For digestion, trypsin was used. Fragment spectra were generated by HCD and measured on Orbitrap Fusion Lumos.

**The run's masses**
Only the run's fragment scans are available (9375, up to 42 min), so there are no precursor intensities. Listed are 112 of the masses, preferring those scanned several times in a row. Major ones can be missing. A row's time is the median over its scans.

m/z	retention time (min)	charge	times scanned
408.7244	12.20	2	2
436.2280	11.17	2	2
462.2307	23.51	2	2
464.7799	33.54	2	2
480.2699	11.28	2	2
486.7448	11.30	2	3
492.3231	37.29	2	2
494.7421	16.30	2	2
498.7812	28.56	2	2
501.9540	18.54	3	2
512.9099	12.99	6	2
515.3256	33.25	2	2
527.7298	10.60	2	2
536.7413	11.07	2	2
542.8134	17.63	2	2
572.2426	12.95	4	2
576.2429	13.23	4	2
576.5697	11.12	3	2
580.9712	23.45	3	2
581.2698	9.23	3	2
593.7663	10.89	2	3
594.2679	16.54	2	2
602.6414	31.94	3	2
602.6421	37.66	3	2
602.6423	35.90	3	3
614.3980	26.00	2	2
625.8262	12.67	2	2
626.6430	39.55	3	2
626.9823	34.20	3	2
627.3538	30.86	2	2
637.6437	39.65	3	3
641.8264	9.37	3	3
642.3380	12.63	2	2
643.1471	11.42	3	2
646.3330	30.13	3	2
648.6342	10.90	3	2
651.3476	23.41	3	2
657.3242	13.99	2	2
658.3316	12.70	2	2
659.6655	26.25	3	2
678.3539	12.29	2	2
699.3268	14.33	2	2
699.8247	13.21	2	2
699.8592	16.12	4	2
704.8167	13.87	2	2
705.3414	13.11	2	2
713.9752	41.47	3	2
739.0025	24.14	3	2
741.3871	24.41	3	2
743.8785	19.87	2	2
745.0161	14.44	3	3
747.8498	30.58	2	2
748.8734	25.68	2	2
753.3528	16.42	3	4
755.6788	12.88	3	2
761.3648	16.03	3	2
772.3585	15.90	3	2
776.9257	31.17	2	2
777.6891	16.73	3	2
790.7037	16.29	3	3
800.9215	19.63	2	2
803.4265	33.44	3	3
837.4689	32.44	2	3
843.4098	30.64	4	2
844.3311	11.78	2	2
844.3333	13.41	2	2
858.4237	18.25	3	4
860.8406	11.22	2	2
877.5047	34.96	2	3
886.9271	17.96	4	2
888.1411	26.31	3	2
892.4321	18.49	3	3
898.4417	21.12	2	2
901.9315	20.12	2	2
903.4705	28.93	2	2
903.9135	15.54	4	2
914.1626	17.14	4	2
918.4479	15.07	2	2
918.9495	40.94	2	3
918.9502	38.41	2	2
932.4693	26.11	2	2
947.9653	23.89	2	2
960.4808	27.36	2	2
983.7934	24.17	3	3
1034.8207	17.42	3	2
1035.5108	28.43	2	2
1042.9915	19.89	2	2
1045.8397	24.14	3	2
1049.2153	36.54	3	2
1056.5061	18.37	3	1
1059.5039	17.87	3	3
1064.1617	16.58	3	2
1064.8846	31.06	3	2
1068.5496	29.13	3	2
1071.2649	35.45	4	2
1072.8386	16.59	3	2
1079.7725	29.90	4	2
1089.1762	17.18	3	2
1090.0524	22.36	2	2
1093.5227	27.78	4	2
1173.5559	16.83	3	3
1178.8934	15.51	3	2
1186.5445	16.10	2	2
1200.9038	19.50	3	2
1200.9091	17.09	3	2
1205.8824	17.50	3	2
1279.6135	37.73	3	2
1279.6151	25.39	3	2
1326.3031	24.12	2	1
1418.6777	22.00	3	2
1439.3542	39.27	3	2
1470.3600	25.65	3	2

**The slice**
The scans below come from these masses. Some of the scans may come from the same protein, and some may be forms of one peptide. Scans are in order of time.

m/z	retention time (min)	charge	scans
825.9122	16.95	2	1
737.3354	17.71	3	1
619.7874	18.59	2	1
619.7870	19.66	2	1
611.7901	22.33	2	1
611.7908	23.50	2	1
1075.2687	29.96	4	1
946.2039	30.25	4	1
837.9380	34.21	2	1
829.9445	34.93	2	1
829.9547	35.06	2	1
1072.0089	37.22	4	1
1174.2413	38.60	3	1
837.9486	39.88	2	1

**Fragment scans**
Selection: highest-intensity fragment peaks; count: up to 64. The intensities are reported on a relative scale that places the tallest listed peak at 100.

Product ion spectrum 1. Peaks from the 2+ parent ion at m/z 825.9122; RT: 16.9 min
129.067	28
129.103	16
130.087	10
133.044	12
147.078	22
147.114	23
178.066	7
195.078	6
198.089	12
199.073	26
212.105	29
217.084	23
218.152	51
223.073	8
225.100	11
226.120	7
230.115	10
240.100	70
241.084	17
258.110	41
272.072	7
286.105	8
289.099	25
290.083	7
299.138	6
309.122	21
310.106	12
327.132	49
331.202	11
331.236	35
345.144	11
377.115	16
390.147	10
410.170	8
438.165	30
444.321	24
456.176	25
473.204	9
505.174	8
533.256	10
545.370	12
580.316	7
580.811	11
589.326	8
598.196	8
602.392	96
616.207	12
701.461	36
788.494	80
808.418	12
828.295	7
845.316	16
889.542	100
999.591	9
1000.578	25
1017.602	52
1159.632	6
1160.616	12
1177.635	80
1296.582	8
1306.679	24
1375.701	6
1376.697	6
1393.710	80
Explained peaks:
* 147.114 = y1 +K
* 218.152 = y2 +A
* 331.236 = y3 +L
* 444.321 = y4 +L
* 545.370 = y5 +T
* 602.392 = y6 +G
* 701.461 = y7 +V
* 788.494 = y8 +S
* 889.542 = y9 +T
* 1017.602 = y10 +Q
* 1177.635 = y11 +C[Carbamidomethyl]
* 589.326 = y11++
* 1306.679 = y12 +E
* 1393.710 = y13 +S
* 258.110 = b2 +EQ
* 345.144 = b3 +S
* 129.103 = y1-H2O
* 130.087 = y1-NH3
* 999.591 = y10-H2O
* 1000.578 = y10-NH3
* 1159.632 = y11-H2O
* 1160.616 = y11-NH3
* 580.316 = y11-H2O++
* 580.811 = y11-NH3++
* 1375.701 = y13-H2O
* 240.100 = b2-H2O
* 241.084 = b2-NH3
* 327.132 = b3-H2O
* 456.176 = b4-H2O
* 616.207 = b5-H2O
* 845.316 = b7-H2O
* 230.115 = a2
* 199.073 = SE-H2O internal
* 217.084 = SE internal
* 272.072 = EC[Carbamidomethyl]-H2O internal
* 289.099 = C[Carbamidomethyl]Q internal
* 290.083 = EC[Carbamidomethyl] internal
* 377.115 = SEC[Carbamidomethyl] internal
* 390.147 = C[Carbamidomethyl]QT internal
* 505.174 = QSEC[Carbamidomethyl] internal
* 133.044 = Imm-C(cam)
* 1376.697 = y13-H2O isotope
Best match: EQSEC[Carbamidomethyl]QTSVGTLLAK
P(correct): 99%
From: Dual E2 ubiquitin-conjugating enzyme/E3 ubiquitin-protein ligase BIRC6 (A0A4X1TAP8)

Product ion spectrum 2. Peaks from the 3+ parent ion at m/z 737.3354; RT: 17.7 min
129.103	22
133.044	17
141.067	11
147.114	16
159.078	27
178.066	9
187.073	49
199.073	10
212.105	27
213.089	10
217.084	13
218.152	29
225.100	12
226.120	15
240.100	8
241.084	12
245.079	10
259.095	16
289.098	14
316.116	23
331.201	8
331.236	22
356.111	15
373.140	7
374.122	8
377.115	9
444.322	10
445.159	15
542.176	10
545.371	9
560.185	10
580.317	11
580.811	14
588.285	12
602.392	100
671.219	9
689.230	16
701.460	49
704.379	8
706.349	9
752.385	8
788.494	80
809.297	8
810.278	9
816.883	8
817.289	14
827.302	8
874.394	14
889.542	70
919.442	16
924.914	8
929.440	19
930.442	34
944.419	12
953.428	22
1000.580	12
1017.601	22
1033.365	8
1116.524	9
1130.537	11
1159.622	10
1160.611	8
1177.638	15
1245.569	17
Compared with scan 1, the neutral mass is about 559.17 Da heavier. Shared peaks include that scan's y4, y5, y6, y7, y8, y9, y10 and y11. Shifted by that mass: scan 1's b2 to 817.289 (b7 here).
Explained peaks:
* 147.114 = y1 +K
* 218.152 = y2 +A
* 331.236 = y3 +L
* 444.322 = y4 +L
* 545.371 = y5 +T
* 602.392 = y6 +G
* 701.460 = y7 +V
* 788.494 = y8 +S
* 889.542 = y9 +T
* 1017.601 = y10 +Q
* 1177.638 = y11 +C[Carbamidomethyl]
* 187.073 = b2 +GE
* 316.116 = b3 +E
* 445.159 = b4 +E
* 560.185 = b5 +D
* 689.230 = b6 +E
* 817.289 = b7 +Q
* 1033.365 = b9 +SE
* 129.103 = y1-H2O
* 1000.580 = y10-NH3
* 1159.622 = y11-H2O
* 1160.611 = y11-NH3
* 580.317 = y11-H2O++
* 580.811 = y11-NH3++
* 752.385 = y14-H2O++
* 542.176 = b5-H2O
* 671.219 = b6-H2O
* 159.078 = a2
* 199.073 = SE-H2O internal
* 217.084 = SE internal
* 241.084 = EE-H2O internal
* 245.079 = ED internal
* 259.095 = EE internal
* 289.098 = C[Carbamidomethyl]Q internal
* 356.111 = EED-H2O internal
* 373.140 = DEQ internal
* 374.122 = EED internal
* 377.115 = SEC[Carbamidomethyl] internal
* 133.044 = Imm-C(cam)
Best match: GEEEDEQSEC[Carbamidomethyl]QTSVGTLLAK
P(correct): 99%
From: Dual E2 ubiquitin-conjugating enzyme/E3 ubiquitin-protein ligase BIRC6 (A0A4X1TAP8)

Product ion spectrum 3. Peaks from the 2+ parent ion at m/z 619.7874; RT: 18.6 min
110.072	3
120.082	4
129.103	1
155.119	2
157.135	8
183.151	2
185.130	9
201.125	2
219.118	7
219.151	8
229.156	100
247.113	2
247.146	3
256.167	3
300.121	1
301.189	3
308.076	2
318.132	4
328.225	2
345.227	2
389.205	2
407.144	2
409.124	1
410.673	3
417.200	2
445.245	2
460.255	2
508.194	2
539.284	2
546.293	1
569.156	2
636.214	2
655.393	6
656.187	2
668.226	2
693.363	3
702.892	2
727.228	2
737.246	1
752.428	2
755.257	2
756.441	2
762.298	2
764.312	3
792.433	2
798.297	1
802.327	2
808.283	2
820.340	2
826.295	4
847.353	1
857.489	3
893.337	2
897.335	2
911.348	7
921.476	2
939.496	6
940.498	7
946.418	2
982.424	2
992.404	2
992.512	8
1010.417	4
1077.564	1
Explained peaks:
* 229.156 = y2 +PL
* 328.225 = y3 +V
* 185.130 = b2 +AI
* 256.167 = b3 +A
* 764.312 = b7
* 911.348 = b8 +M[Oxidation]
* 1010.417 = b9 +V
* 847.353 = b8-CH4SO
* 893.337 = b8-H2O
* 946.418 = b9-CH4SO
* 992.404 = b9-H2O
* 157.135 = a2
* 982.424 = a9
* 219.118 = M[Oxidation]V-CO internal
* 247.113 = M[Oxidation]V internal
* 308.076 = C[Carbamidomethyl]M[Oxidation] internal
* 407.144 = C[Carbamidomethyl]M[Oxidation]V internal
* 409.124 = TC[Carbamidomethyl]M[Oxidation] internal
* 508.194 = TC[Carbamidomethyl]M[Oxidation]V internal
* 569.156 = C[Carbamidomethyl]TC[Carbamidomethyl]M[Oxidation] internal
Best match: AIASC[Carbamidomethyl]TC[Carbamidomethyl]M[Oxidation]VPL
P(correct): 99%
From: Dual E2 ubiquitin-conjugating enzyme/E3 ubiquitin-protein ligase BIRC6 (A0A4X1TAP8)

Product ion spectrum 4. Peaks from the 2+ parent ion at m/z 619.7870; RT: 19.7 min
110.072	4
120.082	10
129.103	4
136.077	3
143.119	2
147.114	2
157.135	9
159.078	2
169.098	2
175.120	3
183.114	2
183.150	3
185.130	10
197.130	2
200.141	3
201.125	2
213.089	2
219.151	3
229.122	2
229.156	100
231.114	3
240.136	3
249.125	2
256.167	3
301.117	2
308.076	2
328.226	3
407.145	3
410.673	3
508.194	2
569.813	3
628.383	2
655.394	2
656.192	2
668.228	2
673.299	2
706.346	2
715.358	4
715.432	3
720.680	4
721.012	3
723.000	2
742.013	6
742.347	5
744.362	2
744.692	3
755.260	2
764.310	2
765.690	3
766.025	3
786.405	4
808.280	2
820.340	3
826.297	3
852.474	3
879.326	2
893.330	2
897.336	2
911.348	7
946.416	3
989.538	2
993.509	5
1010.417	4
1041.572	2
Same precursor as scan 3. Shared peaks include scan 3's b2, b3, b7, b8, b9, y2 and y3.
Explained peaks:
* 229.156 = y2 +PL
* 328.226 = y3 +V
* 185.130 = b2 +AI
* 256.167 = b3 +A
* 764.310 = b7
* 911.348 = b8 +M[Oxidation]
* 1010.417 = b9 +V
* 893.330 = b8-H2O
* 946.416 = b9-CH4SO
* 157.135 = a2
* 159.078 = AS internal
* 197.130 = VP internal
* 308.076 = C[Carbamidomethyl]M[Oxidation] internal
* 407.145 = C[Carbamidomethyl]M[Oxidation]V internal
* 508.194 = TC[Carbamidomethyl]M[Oxidation]V internal
Best match: AIASC[Carbamidomethyl]TC[Carbamidomethyl]M[Oxidation]VPL
P(correct): 98%
From: Dual E2 ubiquitin-conjugating enzyme/E3 ubiquitin-protein ligase BIRC6 (A0A4X1TAP8)

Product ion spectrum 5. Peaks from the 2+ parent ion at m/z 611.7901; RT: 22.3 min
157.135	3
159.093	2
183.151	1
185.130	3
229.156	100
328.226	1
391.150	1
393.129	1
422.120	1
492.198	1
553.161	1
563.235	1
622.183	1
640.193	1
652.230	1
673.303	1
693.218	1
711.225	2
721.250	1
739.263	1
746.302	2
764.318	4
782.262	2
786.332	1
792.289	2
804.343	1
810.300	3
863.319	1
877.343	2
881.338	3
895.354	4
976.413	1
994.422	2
Against scan 4, the neutral mass is about 15.99 Da lighter. The peaks in common include that scan's b2, b7, y2 and y3. Shifted by that mass: that scan's b8 to 895.354, b9 to 994.422.
Explained peaks:
* 229.156 = y2 +PL
* 328.226 = y3 +V
* 185.130 = b2 +AI
* 764.318 = b7
* 895.354 = b8 +M
* 994.422 = b9 +V
* 746.302 = b7-H2O
* 877.343 = b8-H2O
* 976.413 = b9-H2O
* 157.135 = a2
* 391.150 = C[Carbamidomethyl]MV internal
* 393.129 = TC[Carbamidomethyl]M internal
* 422.120 = C[Carbamidomethyl]TC[Carbamidomethyl] internal
* 492.198 = TC[Carbamidomethyl]MV internal
* 553.161 = C[Carbamidomethyl]TC[Carbamidomethyl]M internal
Best match: AIASC[Carbamidomethyl]TC[Carbamidomethyl]MVPL
P(correct): 70%
From: Dual E2 ubiquitin-conjugating enzyme/E3 ubiquitin-protein ligase BIRC6 (A0A4X1TAP8), if the peptide is right

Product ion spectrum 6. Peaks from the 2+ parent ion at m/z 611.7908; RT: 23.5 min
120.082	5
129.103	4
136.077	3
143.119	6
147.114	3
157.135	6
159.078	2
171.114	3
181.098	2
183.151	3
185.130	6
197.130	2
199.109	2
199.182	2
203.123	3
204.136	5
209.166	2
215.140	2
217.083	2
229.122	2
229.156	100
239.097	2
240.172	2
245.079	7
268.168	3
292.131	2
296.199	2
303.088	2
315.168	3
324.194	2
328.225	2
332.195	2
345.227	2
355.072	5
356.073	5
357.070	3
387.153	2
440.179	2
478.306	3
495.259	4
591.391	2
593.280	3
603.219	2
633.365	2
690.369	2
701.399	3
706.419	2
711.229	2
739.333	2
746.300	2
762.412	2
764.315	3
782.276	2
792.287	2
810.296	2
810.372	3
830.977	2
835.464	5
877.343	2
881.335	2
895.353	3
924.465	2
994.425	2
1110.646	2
Relative to scan 4, this peptide measures about 15.99 Da lighter. Recurring here: that scan's b2, b7, y2 and y3. Shifted by that mass: that scan's b8 to 895.353, b9 to 994.425.
Explained peaks:
* 229.156 = y2 +PL
* 328.225 = y3 +V
* 185.130 = b2 +AI
* 764.315 = b7
* 895.353 = b8 +M
* 994.425 = b9 +V
* 746.300 = b7-H2O
* 877.343 = b8-H2O
* 157.135 = a2
* 159.078 = AS internal
* 197.130 = VP internal
Best match: AIASC[Carbamidomethyl]TC[Carbamidomethyl]MVPL
P(correct): 50%
From: Dual E2 ubiquitin-conjugating enzyme/E3 ubiquitin-protein ligase BIRC6 (A0A4X1TAP8), if the peptide is right

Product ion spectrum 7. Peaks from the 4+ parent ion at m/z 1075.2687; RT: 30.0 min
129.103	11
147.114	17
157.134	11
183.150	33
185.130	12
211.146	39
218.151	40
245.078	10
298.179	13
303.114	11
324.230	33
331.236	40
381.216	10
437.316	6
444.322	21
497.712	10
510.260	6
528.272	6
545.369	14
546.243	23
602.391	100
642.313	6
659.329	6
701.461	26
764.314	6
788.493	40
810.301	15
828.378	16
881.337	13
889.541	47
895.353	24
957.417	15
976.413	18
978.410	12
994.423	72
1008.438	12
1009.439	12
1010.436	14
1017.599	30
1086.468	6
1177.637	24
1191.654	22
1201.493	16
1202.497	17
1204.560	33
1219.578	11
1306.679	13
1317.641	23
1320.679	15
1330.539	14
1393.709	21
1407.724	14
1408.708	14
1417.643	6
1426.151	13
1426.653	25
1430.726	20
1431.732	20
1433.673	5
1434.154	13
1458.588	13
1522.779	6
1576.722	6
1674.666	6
Explained peaks:
* 147.114 = y1 +K
* 218.151 = y2 +A
* 331.236 = y3 +L
* 444.322 = y4 +L
* 545.369 = y5 +T
* 602.391 = y6 +G
* 701.461 = y7 +V
* 788.493 = y8 +S
* 889.541 = y9 +T
* 1017.599 = y10 +Q
* 1191.654 = y11 +C[Propionamide]
* 1407.724 = y13 +SE
* 185.130 = b2 +AI
* 764.314 = b7
* 895.353 = b8 +M
* 994.423 = b9 +V
* 1204.560 = b11 +PL
* 1317.641 = b12 +L
* 1430.726 = b13 +L
* 129.103 = y1-H2O
* 1426.151 = y26-NH3++
* 976.413 = b9-H2O
* 157.134 = a2
* 183.150 = PL-CO internal
* 211.146 = PL internal
* 245.078 = ED internal
* 303.114 = C[Propionamide]Q internal
* 324.230 = PLL internal
* 437.316 = PLLL internal
* 1426.653 = y26-NH3++ isotope
* 1431.732 = b13 isotope
Best match: AIASC[Carbamidomethyl]TC[Carbamidomethyl]MVPLLLP[Oxidation]LSTETGEEEDEQSEC[Propionamide]QTSVGTLLAK
P(correct): 40%

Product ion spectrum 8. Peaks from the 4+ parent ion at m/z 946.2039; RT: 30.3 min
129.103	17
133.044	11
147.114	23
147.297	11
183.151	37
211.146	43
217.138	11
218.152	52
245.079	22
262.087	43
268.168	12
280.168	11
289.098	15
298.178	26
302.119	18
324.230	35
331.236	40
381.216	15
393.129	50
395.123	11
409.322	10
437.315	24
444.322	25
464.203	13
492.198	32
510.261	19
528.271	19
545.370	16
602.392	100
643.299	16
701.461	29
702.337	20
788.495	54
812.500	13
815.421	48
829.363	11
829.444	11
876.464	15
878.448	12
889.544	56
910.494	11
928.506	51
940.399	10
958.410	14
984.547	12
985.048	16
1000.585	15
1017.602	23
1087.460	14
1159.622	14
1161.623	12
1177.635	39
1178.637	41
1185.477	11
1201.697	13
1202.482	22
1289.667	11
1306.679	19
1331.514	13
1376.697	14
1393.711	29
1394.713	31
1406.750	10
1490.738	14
Compared with scan 2, the neutral mass is about 1571.80 Da heavier. The peaks in common include scan 2's y4, y5, y6, y7, y8, y9, y10 and y11.
Explained peaks:
* 147.114 = y1 +K
* 218.152 = y2 +A
* 331.236 = y3 +L
* 444.322 = y4 +L
* 545.370 = y5 +T
* 602.392 = y6 +G
* 701.461 = y7 +V
* 788.495 = y8 +S
* 889.544 = y9 +T
* 1017.602 = y10 +Q
* 1177.635 = y11 +C[Carbamidomethyl]
* 1306.679 = y12 +E
* 1393.711 = y13 +S
* 262.087 = b2 +TC[Carbamidomethyl]
* 393.129 = b3 +M
* 492.198 = b4 +V
* 702.337 = b6 +PL
* 815.421 = b7 +L
* 928.506 = b8 +L
* 129.103 = y1-H2O
* 1000.585 = y10-NH3
* 1159.622 = y11-H2O
* 910.494 = b8-H2O
* 464.203 = a4
* 183.151 = PL-CO internal
* 211.146 = PL internal
* 245.079 = ED internal
* 289.098 = C[Carbamidomethyl]Q internal
* 324.230 = PLL internal
* 437.315 = PLLL internal
* 133.044 = Imm-C(cam)
* 1178.637 = y11 isotope
* 1394.713 = y13 isotope
Best match: TC[Carbamidomethyl]MVPLLLP[Oxidation]LSTETGEEEDEQSEC[Carbamidomethyl]QTSVGTLLAK
P(correct): 99%

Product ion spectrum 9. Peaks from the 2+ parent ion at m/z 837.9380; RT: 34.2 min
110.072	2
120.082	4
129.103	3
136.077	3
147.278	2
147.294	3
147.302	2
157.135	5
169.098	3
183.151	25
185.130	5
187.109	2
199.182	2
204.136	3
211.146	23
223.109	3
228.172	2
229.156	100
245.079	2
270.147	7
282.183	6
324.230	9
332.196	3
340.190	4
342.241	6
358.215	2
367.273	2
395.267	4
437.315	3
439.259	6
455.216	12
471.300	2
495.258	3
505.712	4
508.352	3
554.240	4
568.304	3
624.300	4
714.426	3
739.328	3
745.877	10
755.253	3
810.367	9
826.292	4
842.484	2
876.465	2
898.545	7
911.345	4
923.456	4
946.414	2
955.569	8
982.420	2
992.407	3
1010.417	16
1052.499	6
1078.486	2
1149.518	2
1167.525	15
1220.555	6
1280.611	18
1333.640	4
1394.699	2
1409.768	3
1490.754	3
Against scan 3, the neutral mass is about 436.30 Da heavier. Recurring here: scan 3's b2, b8, b9 and y2.
Explained peaks:
* 229.156 = y2 +PL
* 342.241 = y3 +L
* 1490.754 = y13
* 185.130 = b2 +AI
* 911.345 = b8
* 1010.417 = b9 +V
* 1220.555 = b11 +PL
* 1333.640 = b12 +L
* 211.146 = y2-H2O
* 324.230 = y3-H2O
* 437.315 = y4-H2O
* 946.414 = b9-CH4SO
* 992.407 = b9-H2O
* 157.135 = a2
* 228.172 = a3
* 982.420 = a9
Best match: AIASC[Carbamidomethyl]TC[Carbamidomethyl]M[Oxidation]VPLLLPL
P(correct): 90%
From: Dual E2 ubiquitin-conjugating enzyme/E3 ubiquitin-protein ligase BIRC6 (A0A4X1TAP8)

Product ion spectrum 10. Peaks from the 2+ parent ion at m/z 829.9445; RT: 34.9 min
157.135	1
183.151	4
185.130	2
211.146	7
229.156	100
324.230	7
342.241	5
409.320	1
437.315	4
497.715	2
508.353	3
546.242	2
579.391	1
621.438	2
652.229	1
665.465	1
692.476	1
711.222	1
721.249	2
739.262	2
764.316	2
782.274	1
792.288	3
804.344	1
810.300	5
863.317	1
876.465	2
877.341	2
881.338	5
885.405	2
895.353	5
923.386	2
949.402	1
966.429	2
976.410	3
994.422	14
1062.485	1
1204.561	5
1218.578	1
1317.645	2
Relative to scan 9, the neutral mass is about 15.99 Da lighter. The peaks in common include that scan's b2, y2 and y3. Moved by the same mass: scan 9's b8 to 895.353, b9 to 994.422, b11 to 1204.561, b12 to 1317.645.
Explained peaks:
* 229.156 = y2 +PL
* 342.241 = y3 +L
* 665.465 = y6 +PLL
* 185.130 = b2 +AI
* 764.316 = b7
* 895.353 = b8 +M
* 994.422 = b9 +V
* 1204.561 = b11 +PL
* 1317.645 = b12 +L
* 211.146 = y2-H2O
* 324.230 = y3-H2O
* 437.315 = y4-H2O
* 877.341 = b8-H2O
* 976.410 = b9-H2O
* 157.135 = a2
* 966.429 = a9
Best match: AIASC[Carbamidomethyl]TC[Carbamidomethyl]MVPLLLPL
P(correct): 99%
From: Dual E2 ubiquitin-conjugating enzyme/E3 ubiquitin-protein ligase BIRC6 (A0A4X1TAP8)

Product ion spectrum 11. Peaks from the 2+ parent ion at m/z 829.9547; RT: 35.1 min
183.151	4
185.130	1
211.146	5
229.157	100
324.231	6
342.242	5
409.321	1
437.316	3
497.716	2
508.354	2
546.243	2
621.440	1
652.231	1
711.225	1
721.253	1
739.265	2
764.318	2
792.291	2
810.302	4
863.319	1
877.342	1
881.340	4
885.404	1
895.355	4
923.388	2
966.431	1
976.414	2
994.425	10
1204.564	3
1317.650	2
Same precursor as scan 10 and at about the same time. Shared peaks include that scan's b2, b7, b8, b9, b11, b12, y2 and y3.
Explained peaks:
* 229.157 = y2 +PL
* 342.242 = y3 +L
* 185.130 = b2 +AI
* 764.318 = b7
* 895.355 = b8 +M
* 994.425 = b9 +V
* 1204.564 = b11 +PL
* 1317.650 = b12 +L
* 211.146 = y2-H2O
* 324.231 = y3-H2O
* 437.316 = y4-H2O
* 877.342 = b8-H2O
* 976.414 = b9-H2O
* 966.431 = a9
Best match: AIASC[Carbamidomethyl]TC[Carbamidomethyl]MVPLLLPL
P(correct): 90%
From: Dual E2 ubiquitin-conjugating enzyme/E3 ubiquitin-protein ligase BIRC6 (A0A4X1TAP8)

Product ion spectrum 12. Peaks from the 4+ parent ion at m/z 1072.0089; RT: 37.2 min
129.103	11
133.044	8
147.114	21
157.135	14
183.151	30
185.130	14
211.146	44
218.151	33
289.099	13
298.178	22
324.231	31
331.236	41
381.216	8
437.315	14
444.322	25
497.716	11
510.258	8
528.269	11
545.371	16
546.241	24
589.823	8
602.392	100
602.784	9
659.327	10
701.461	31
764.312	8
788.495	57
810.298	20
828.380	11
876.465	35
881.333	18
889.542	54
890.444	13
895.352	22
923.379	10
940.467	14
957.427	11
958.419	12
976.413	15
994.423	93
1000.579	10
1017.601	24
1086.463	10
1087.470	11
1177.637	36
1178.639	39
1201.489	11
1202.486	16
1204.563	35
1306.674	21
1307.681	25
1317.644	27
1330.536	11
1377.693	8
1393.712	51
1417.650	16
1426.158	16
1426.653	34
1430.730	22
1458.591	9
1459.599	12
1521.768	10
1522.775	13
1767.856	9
Explained peaks:
* 147.114 = y1 +K
* 218.151 = y2 +A
* 331.236 = y3 +L
* 444.322 = y4 +L
* 545.371 = y5 +T
* 602.392 = y6 +G
* 701.461 = y7 +V
* 788.495 = y8 +S
* 889.542 = y9 +T
* 1017.601 = y10 +Q
* 1177.637 = y11 +C[Carbamidomethyl]
* 1306.674 = y12 +E
* 1393.712 = y13 +S
* 1521.768 = y14 +Q
* 185.130 = b2 +AI
* 764.312 = b7
* 895.352 = b8 +M
* 994.423 = b9 +V
* 1204.563 = b11 +PL
* 1317.644 = b12 +L
* 1430.730 = b13 +L
* 129.103 = y1-H2O
* 1000.579 = y10-NH3
* 976.413 = b9-H2O
* 157.135 = a2
* 183.151 = PL-CO internal
* 211.146 = PL internal
* 289.099 = C[Carbamidomethyl]Q internal
* 324.231 = PLL internal
* 437.315 = PLLL internal
* 133.044 = Imm-C(cam)
* 1178.639 = y11 isotope
* 1307.681 = y12 isotope
* 1522.775 = y14 isotope
Best match: AIASC[Carbamidomethyl]TC[Carbamidomethyl]MVPLLLP[Oxidation]LSTETGEEEDEQSEC[Carbamidomethyl]QTSVGTLLAK selected as M+1
P(correct): 99%

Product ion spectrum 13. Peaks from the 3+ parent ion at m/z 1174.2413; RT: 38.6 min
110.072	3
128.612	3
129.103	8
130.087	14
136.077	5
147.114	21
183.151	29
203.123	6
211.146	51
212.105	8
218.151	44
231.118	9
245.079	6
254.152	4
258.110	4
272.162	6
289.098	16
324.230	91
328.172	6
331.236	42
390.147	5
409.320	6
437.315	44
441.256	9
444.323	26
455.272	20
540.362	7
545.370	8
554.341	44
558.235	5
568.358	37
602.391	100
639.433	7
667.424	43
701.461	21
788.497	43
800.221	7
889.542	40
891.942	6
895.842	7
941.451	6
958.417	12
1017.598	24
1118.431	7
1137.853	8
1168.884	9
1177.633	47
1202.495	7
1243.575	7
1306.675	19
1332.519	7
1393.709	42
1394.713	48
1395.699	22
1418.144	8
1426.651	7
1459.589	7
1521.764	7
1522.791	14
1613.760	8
Against scan 8, this peptide measures about 261.08 Da lighter. The peaks in common include scan 8's y6, y7, y8, y9, y10, y11, y12 and y13. Shifted by that mass: scan 8's b4 to 231.118 (b2 here), b6 to 441.256 (b4 here), b7 to 554.341 (b5 here), b8 to 667.424 (b6 here).
Explained peaks:
* 147.114 = y1 +K
* 218.151 = y2 +A
* 331.236 = y3 +L
* 444.323 = y4 +L
* 545.370 = y5 +T
* 602.391 = y6 +G
* 701.461 = y7 +V
* 788.497 = y8 +S
* 889.542 = y9 +T
* 1017.598 = y10 +Q
* 1177.633 = y11 +C[Carbamidomethyl]
* 1306.675 = y12 +E
* 1393.709 = y13 +S
* 1521.764 = y14 +Q
* 231.118 = b2 +MV
* 328.172 = b3 +P
* 441.256 = b4 +L
* 554.341 = b5 +L
* 667.424 = b6 +L
* 129.103 = y1-H2O
* 130.087 = y1-NH3
* 203.123 = a2
* 639.433 = a6
* 183.151 = PL-CO internal
* 211.146 = PL internal
* 245.079 = ED internal
* 254.152 = GTL-H2O internal
* 258.110 = EQ internal
* 272.162 = GTL internal
* 289.098 = C[Carbamidomethyl]Q internal
* 324.230 = PLL internal
* 390.147 = C[Carbamidomethyl]QT internal
* 437.315 = PLLL internal
* 1394.713 = y13 isotope
Best match: MVPLLLP[Oxidation]LSTETGEEEDEQSEC[Carbamidomethyl]QTSVGTLLAK
P(correct): 99%

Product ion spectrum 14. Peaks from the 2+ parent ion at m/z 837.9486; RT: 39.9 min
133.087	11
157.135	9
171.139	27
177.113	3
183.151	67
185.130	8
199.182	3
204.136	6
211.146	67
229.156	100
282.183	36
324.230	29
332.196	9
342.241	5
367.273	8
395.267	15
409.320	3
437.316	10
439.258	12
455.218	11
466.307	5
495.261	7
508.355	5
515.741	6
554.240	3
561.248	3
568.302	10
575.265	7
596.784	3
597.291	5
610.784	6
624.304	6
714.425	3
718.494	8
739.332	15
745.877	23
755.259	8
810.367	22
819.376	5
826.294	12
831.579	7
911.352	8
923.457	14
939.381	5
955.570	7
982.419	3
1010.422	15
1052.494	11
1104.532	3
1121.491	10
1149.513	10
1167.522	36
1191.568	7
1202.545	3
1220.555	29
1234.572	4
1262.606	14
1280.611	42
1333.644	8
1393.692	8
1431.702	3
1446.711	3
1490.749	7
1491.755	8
Same precursor as scan 9, but 6 min later. Shared peaks include scan 9's b2, b8, b9, b11, b12, y2, y3 and y13.
Explained peaks:
* 229.156 = y2 +PL
* 342.241 = y3 +L
* 1490.749 = y13
* 185.130 = b2 +AI
* 911.352 = b8
* 1010.422 = b9 +V
* 1220.555 = b11 +PL
* 1333.644 = b12 +L
* 1446.711 = b13 +L
* 211.146 = y2-H2O
* 324.230 = y3-H2O
* 437.316 = y4-H2O
* 1202.545 = b11-H2O
* 157.135 = a2
* 982.419 = a9
* 1491.755 = y13 isotope
Best match: AIASC[Carbamidomethyl]TC[Carbamidomethyl]M[Oxidation]VPLLLPL
P(correct): 75%
From: Dual E2 ubiquitin-conjugating enzyme/E3 ubiquitin-protein ligase BIRC6 (A0A4X1TAP8), if the peptide is right

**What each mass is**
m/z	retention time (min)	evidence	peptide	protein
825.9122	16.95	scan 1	EQSEC[Carbamidomethyl]QTSVGTLLAK	Dual E2 ubiquitin-conjugating enzyme/E3 ubiquitin-protein ligase BIRC6 (A0A4X1TAP8)
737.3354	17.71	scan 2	GEEEDEQSEC[Carbamidomethyl]QTSVGTLLAK	Dual E2 ubiquitin-conjugating enzyme/E3 ubiquitin-protein ligase BIRC6 (A0A4X1TAP8)
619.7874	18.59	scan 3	AIASC[Carbamidomethyl]TC[Carbamidomethyl]M[Oxidation]VPL	Dual E2 ubiquitin-conjugating enzyme/E3 ubiquitin-protein ligase BIRC6 (A0A4X1TAP8)
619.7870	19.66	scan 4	AIASC[Carbamidomethyl]TC[Carbamidomethyl]M[Oxidation]VPL	Dual E2 ubiquitin-conjugating enzyme/E3 ubiquitin-protein ligase BIRC6 (A0A4X1TAP8)
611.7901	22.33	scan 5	AIASC[Carbamidomethyl]TC[Carbamidomethyl]MVPL (uncertain)	Dual E2 ubiquitin-conjugating enzyme/E3 ubiquitin-protein ligase BIRC6 (A0A4X1TAP8), if the peptide is right
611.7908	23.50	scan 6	AIASC[Carbamidomethyl]TC[Carbamidomethyl]MVPL (uncertain)	Dual E2 ubiquitin-conjugating enzyme/E3 ubiquitin-protein ligase BIRC6 (A0A4X1TAP8), if the peptide is right
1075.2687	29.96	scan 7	AIASC[Carbamidomethyl]TC[Carbamidomethyl]MVPLLLP[Oxidation]LSTETGEEEDEQSEC[Propionamide]QTSVGTLLAK (only a guess)	-
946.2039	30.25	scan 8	TC[Carbamidomethyl]MVPLLLP[Oxidation]LSTETGEEEDEQSEC[Carbamidomethyl]QTSVGTLLAK	-
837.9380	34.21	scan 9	AIASC[Carbamidomethyl]TC[Carbamidomethyl]M[Oxidation]VPLLLPL	Dual E2 ubiquitin-conjugating enzyme/E3 ubiquitin-protein ligase BIRC6 (A0A4X1TAP8)
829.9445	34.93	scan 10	AIASC[Carbamidomethyl]TC[Carbamidomethyl]MVPLLLPL	Dual E2 ubiquitin-conjugating enzyme/E3 ubiquitin-protein ligase BIRC6 (A0A4X1TAP8)
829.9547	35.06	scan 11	AIASC[Carbamidomethyl]TC[Carbamidomethyl]MVPLLLPL	Dual E2 ubiquitin-conjugating enzyme/E3 ubiquitin-protein ligase BIRC6 (A0A4X1TAP8)
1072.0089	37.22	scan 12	AIASC[Carbamidomethyl]TC[Carbamidomethyl]MVPLLLP[Oxidation]LSTETGEEEDEQSEC[Carbamidomethyl]QTSVGTLLAK selected as M+1	-
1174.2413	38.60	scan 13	MVPLLLP[Oxidation]LSTETGEEEDEQSEC[Carbamidomethyl]QTSVGTLLAK	-
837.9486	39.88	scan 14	AIASC[Carbamidomethyl]TC[Carbamidomethyl]M[Oxidation]VPLLLPL (uncertain)	Dual E2 ubiquitin-conjugating enzyme/E3 ubiquitin-protein ligase BIRC6 (A0A4X1TAP8), if the peptide is right

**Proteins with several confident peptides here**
- Scans 1, 2, 3, 4, 9, 10 and 11: 4 peptides of Dual E2 ubiquitin-conjugating enzyme/E3 ubiquitin-protein ligase BIRC6 (A0A4X1TAP8). These scans cover residues 4432-4446 and 4451-4470 of its 4888 residues. Scans 5, 6 and 14 may belong here too.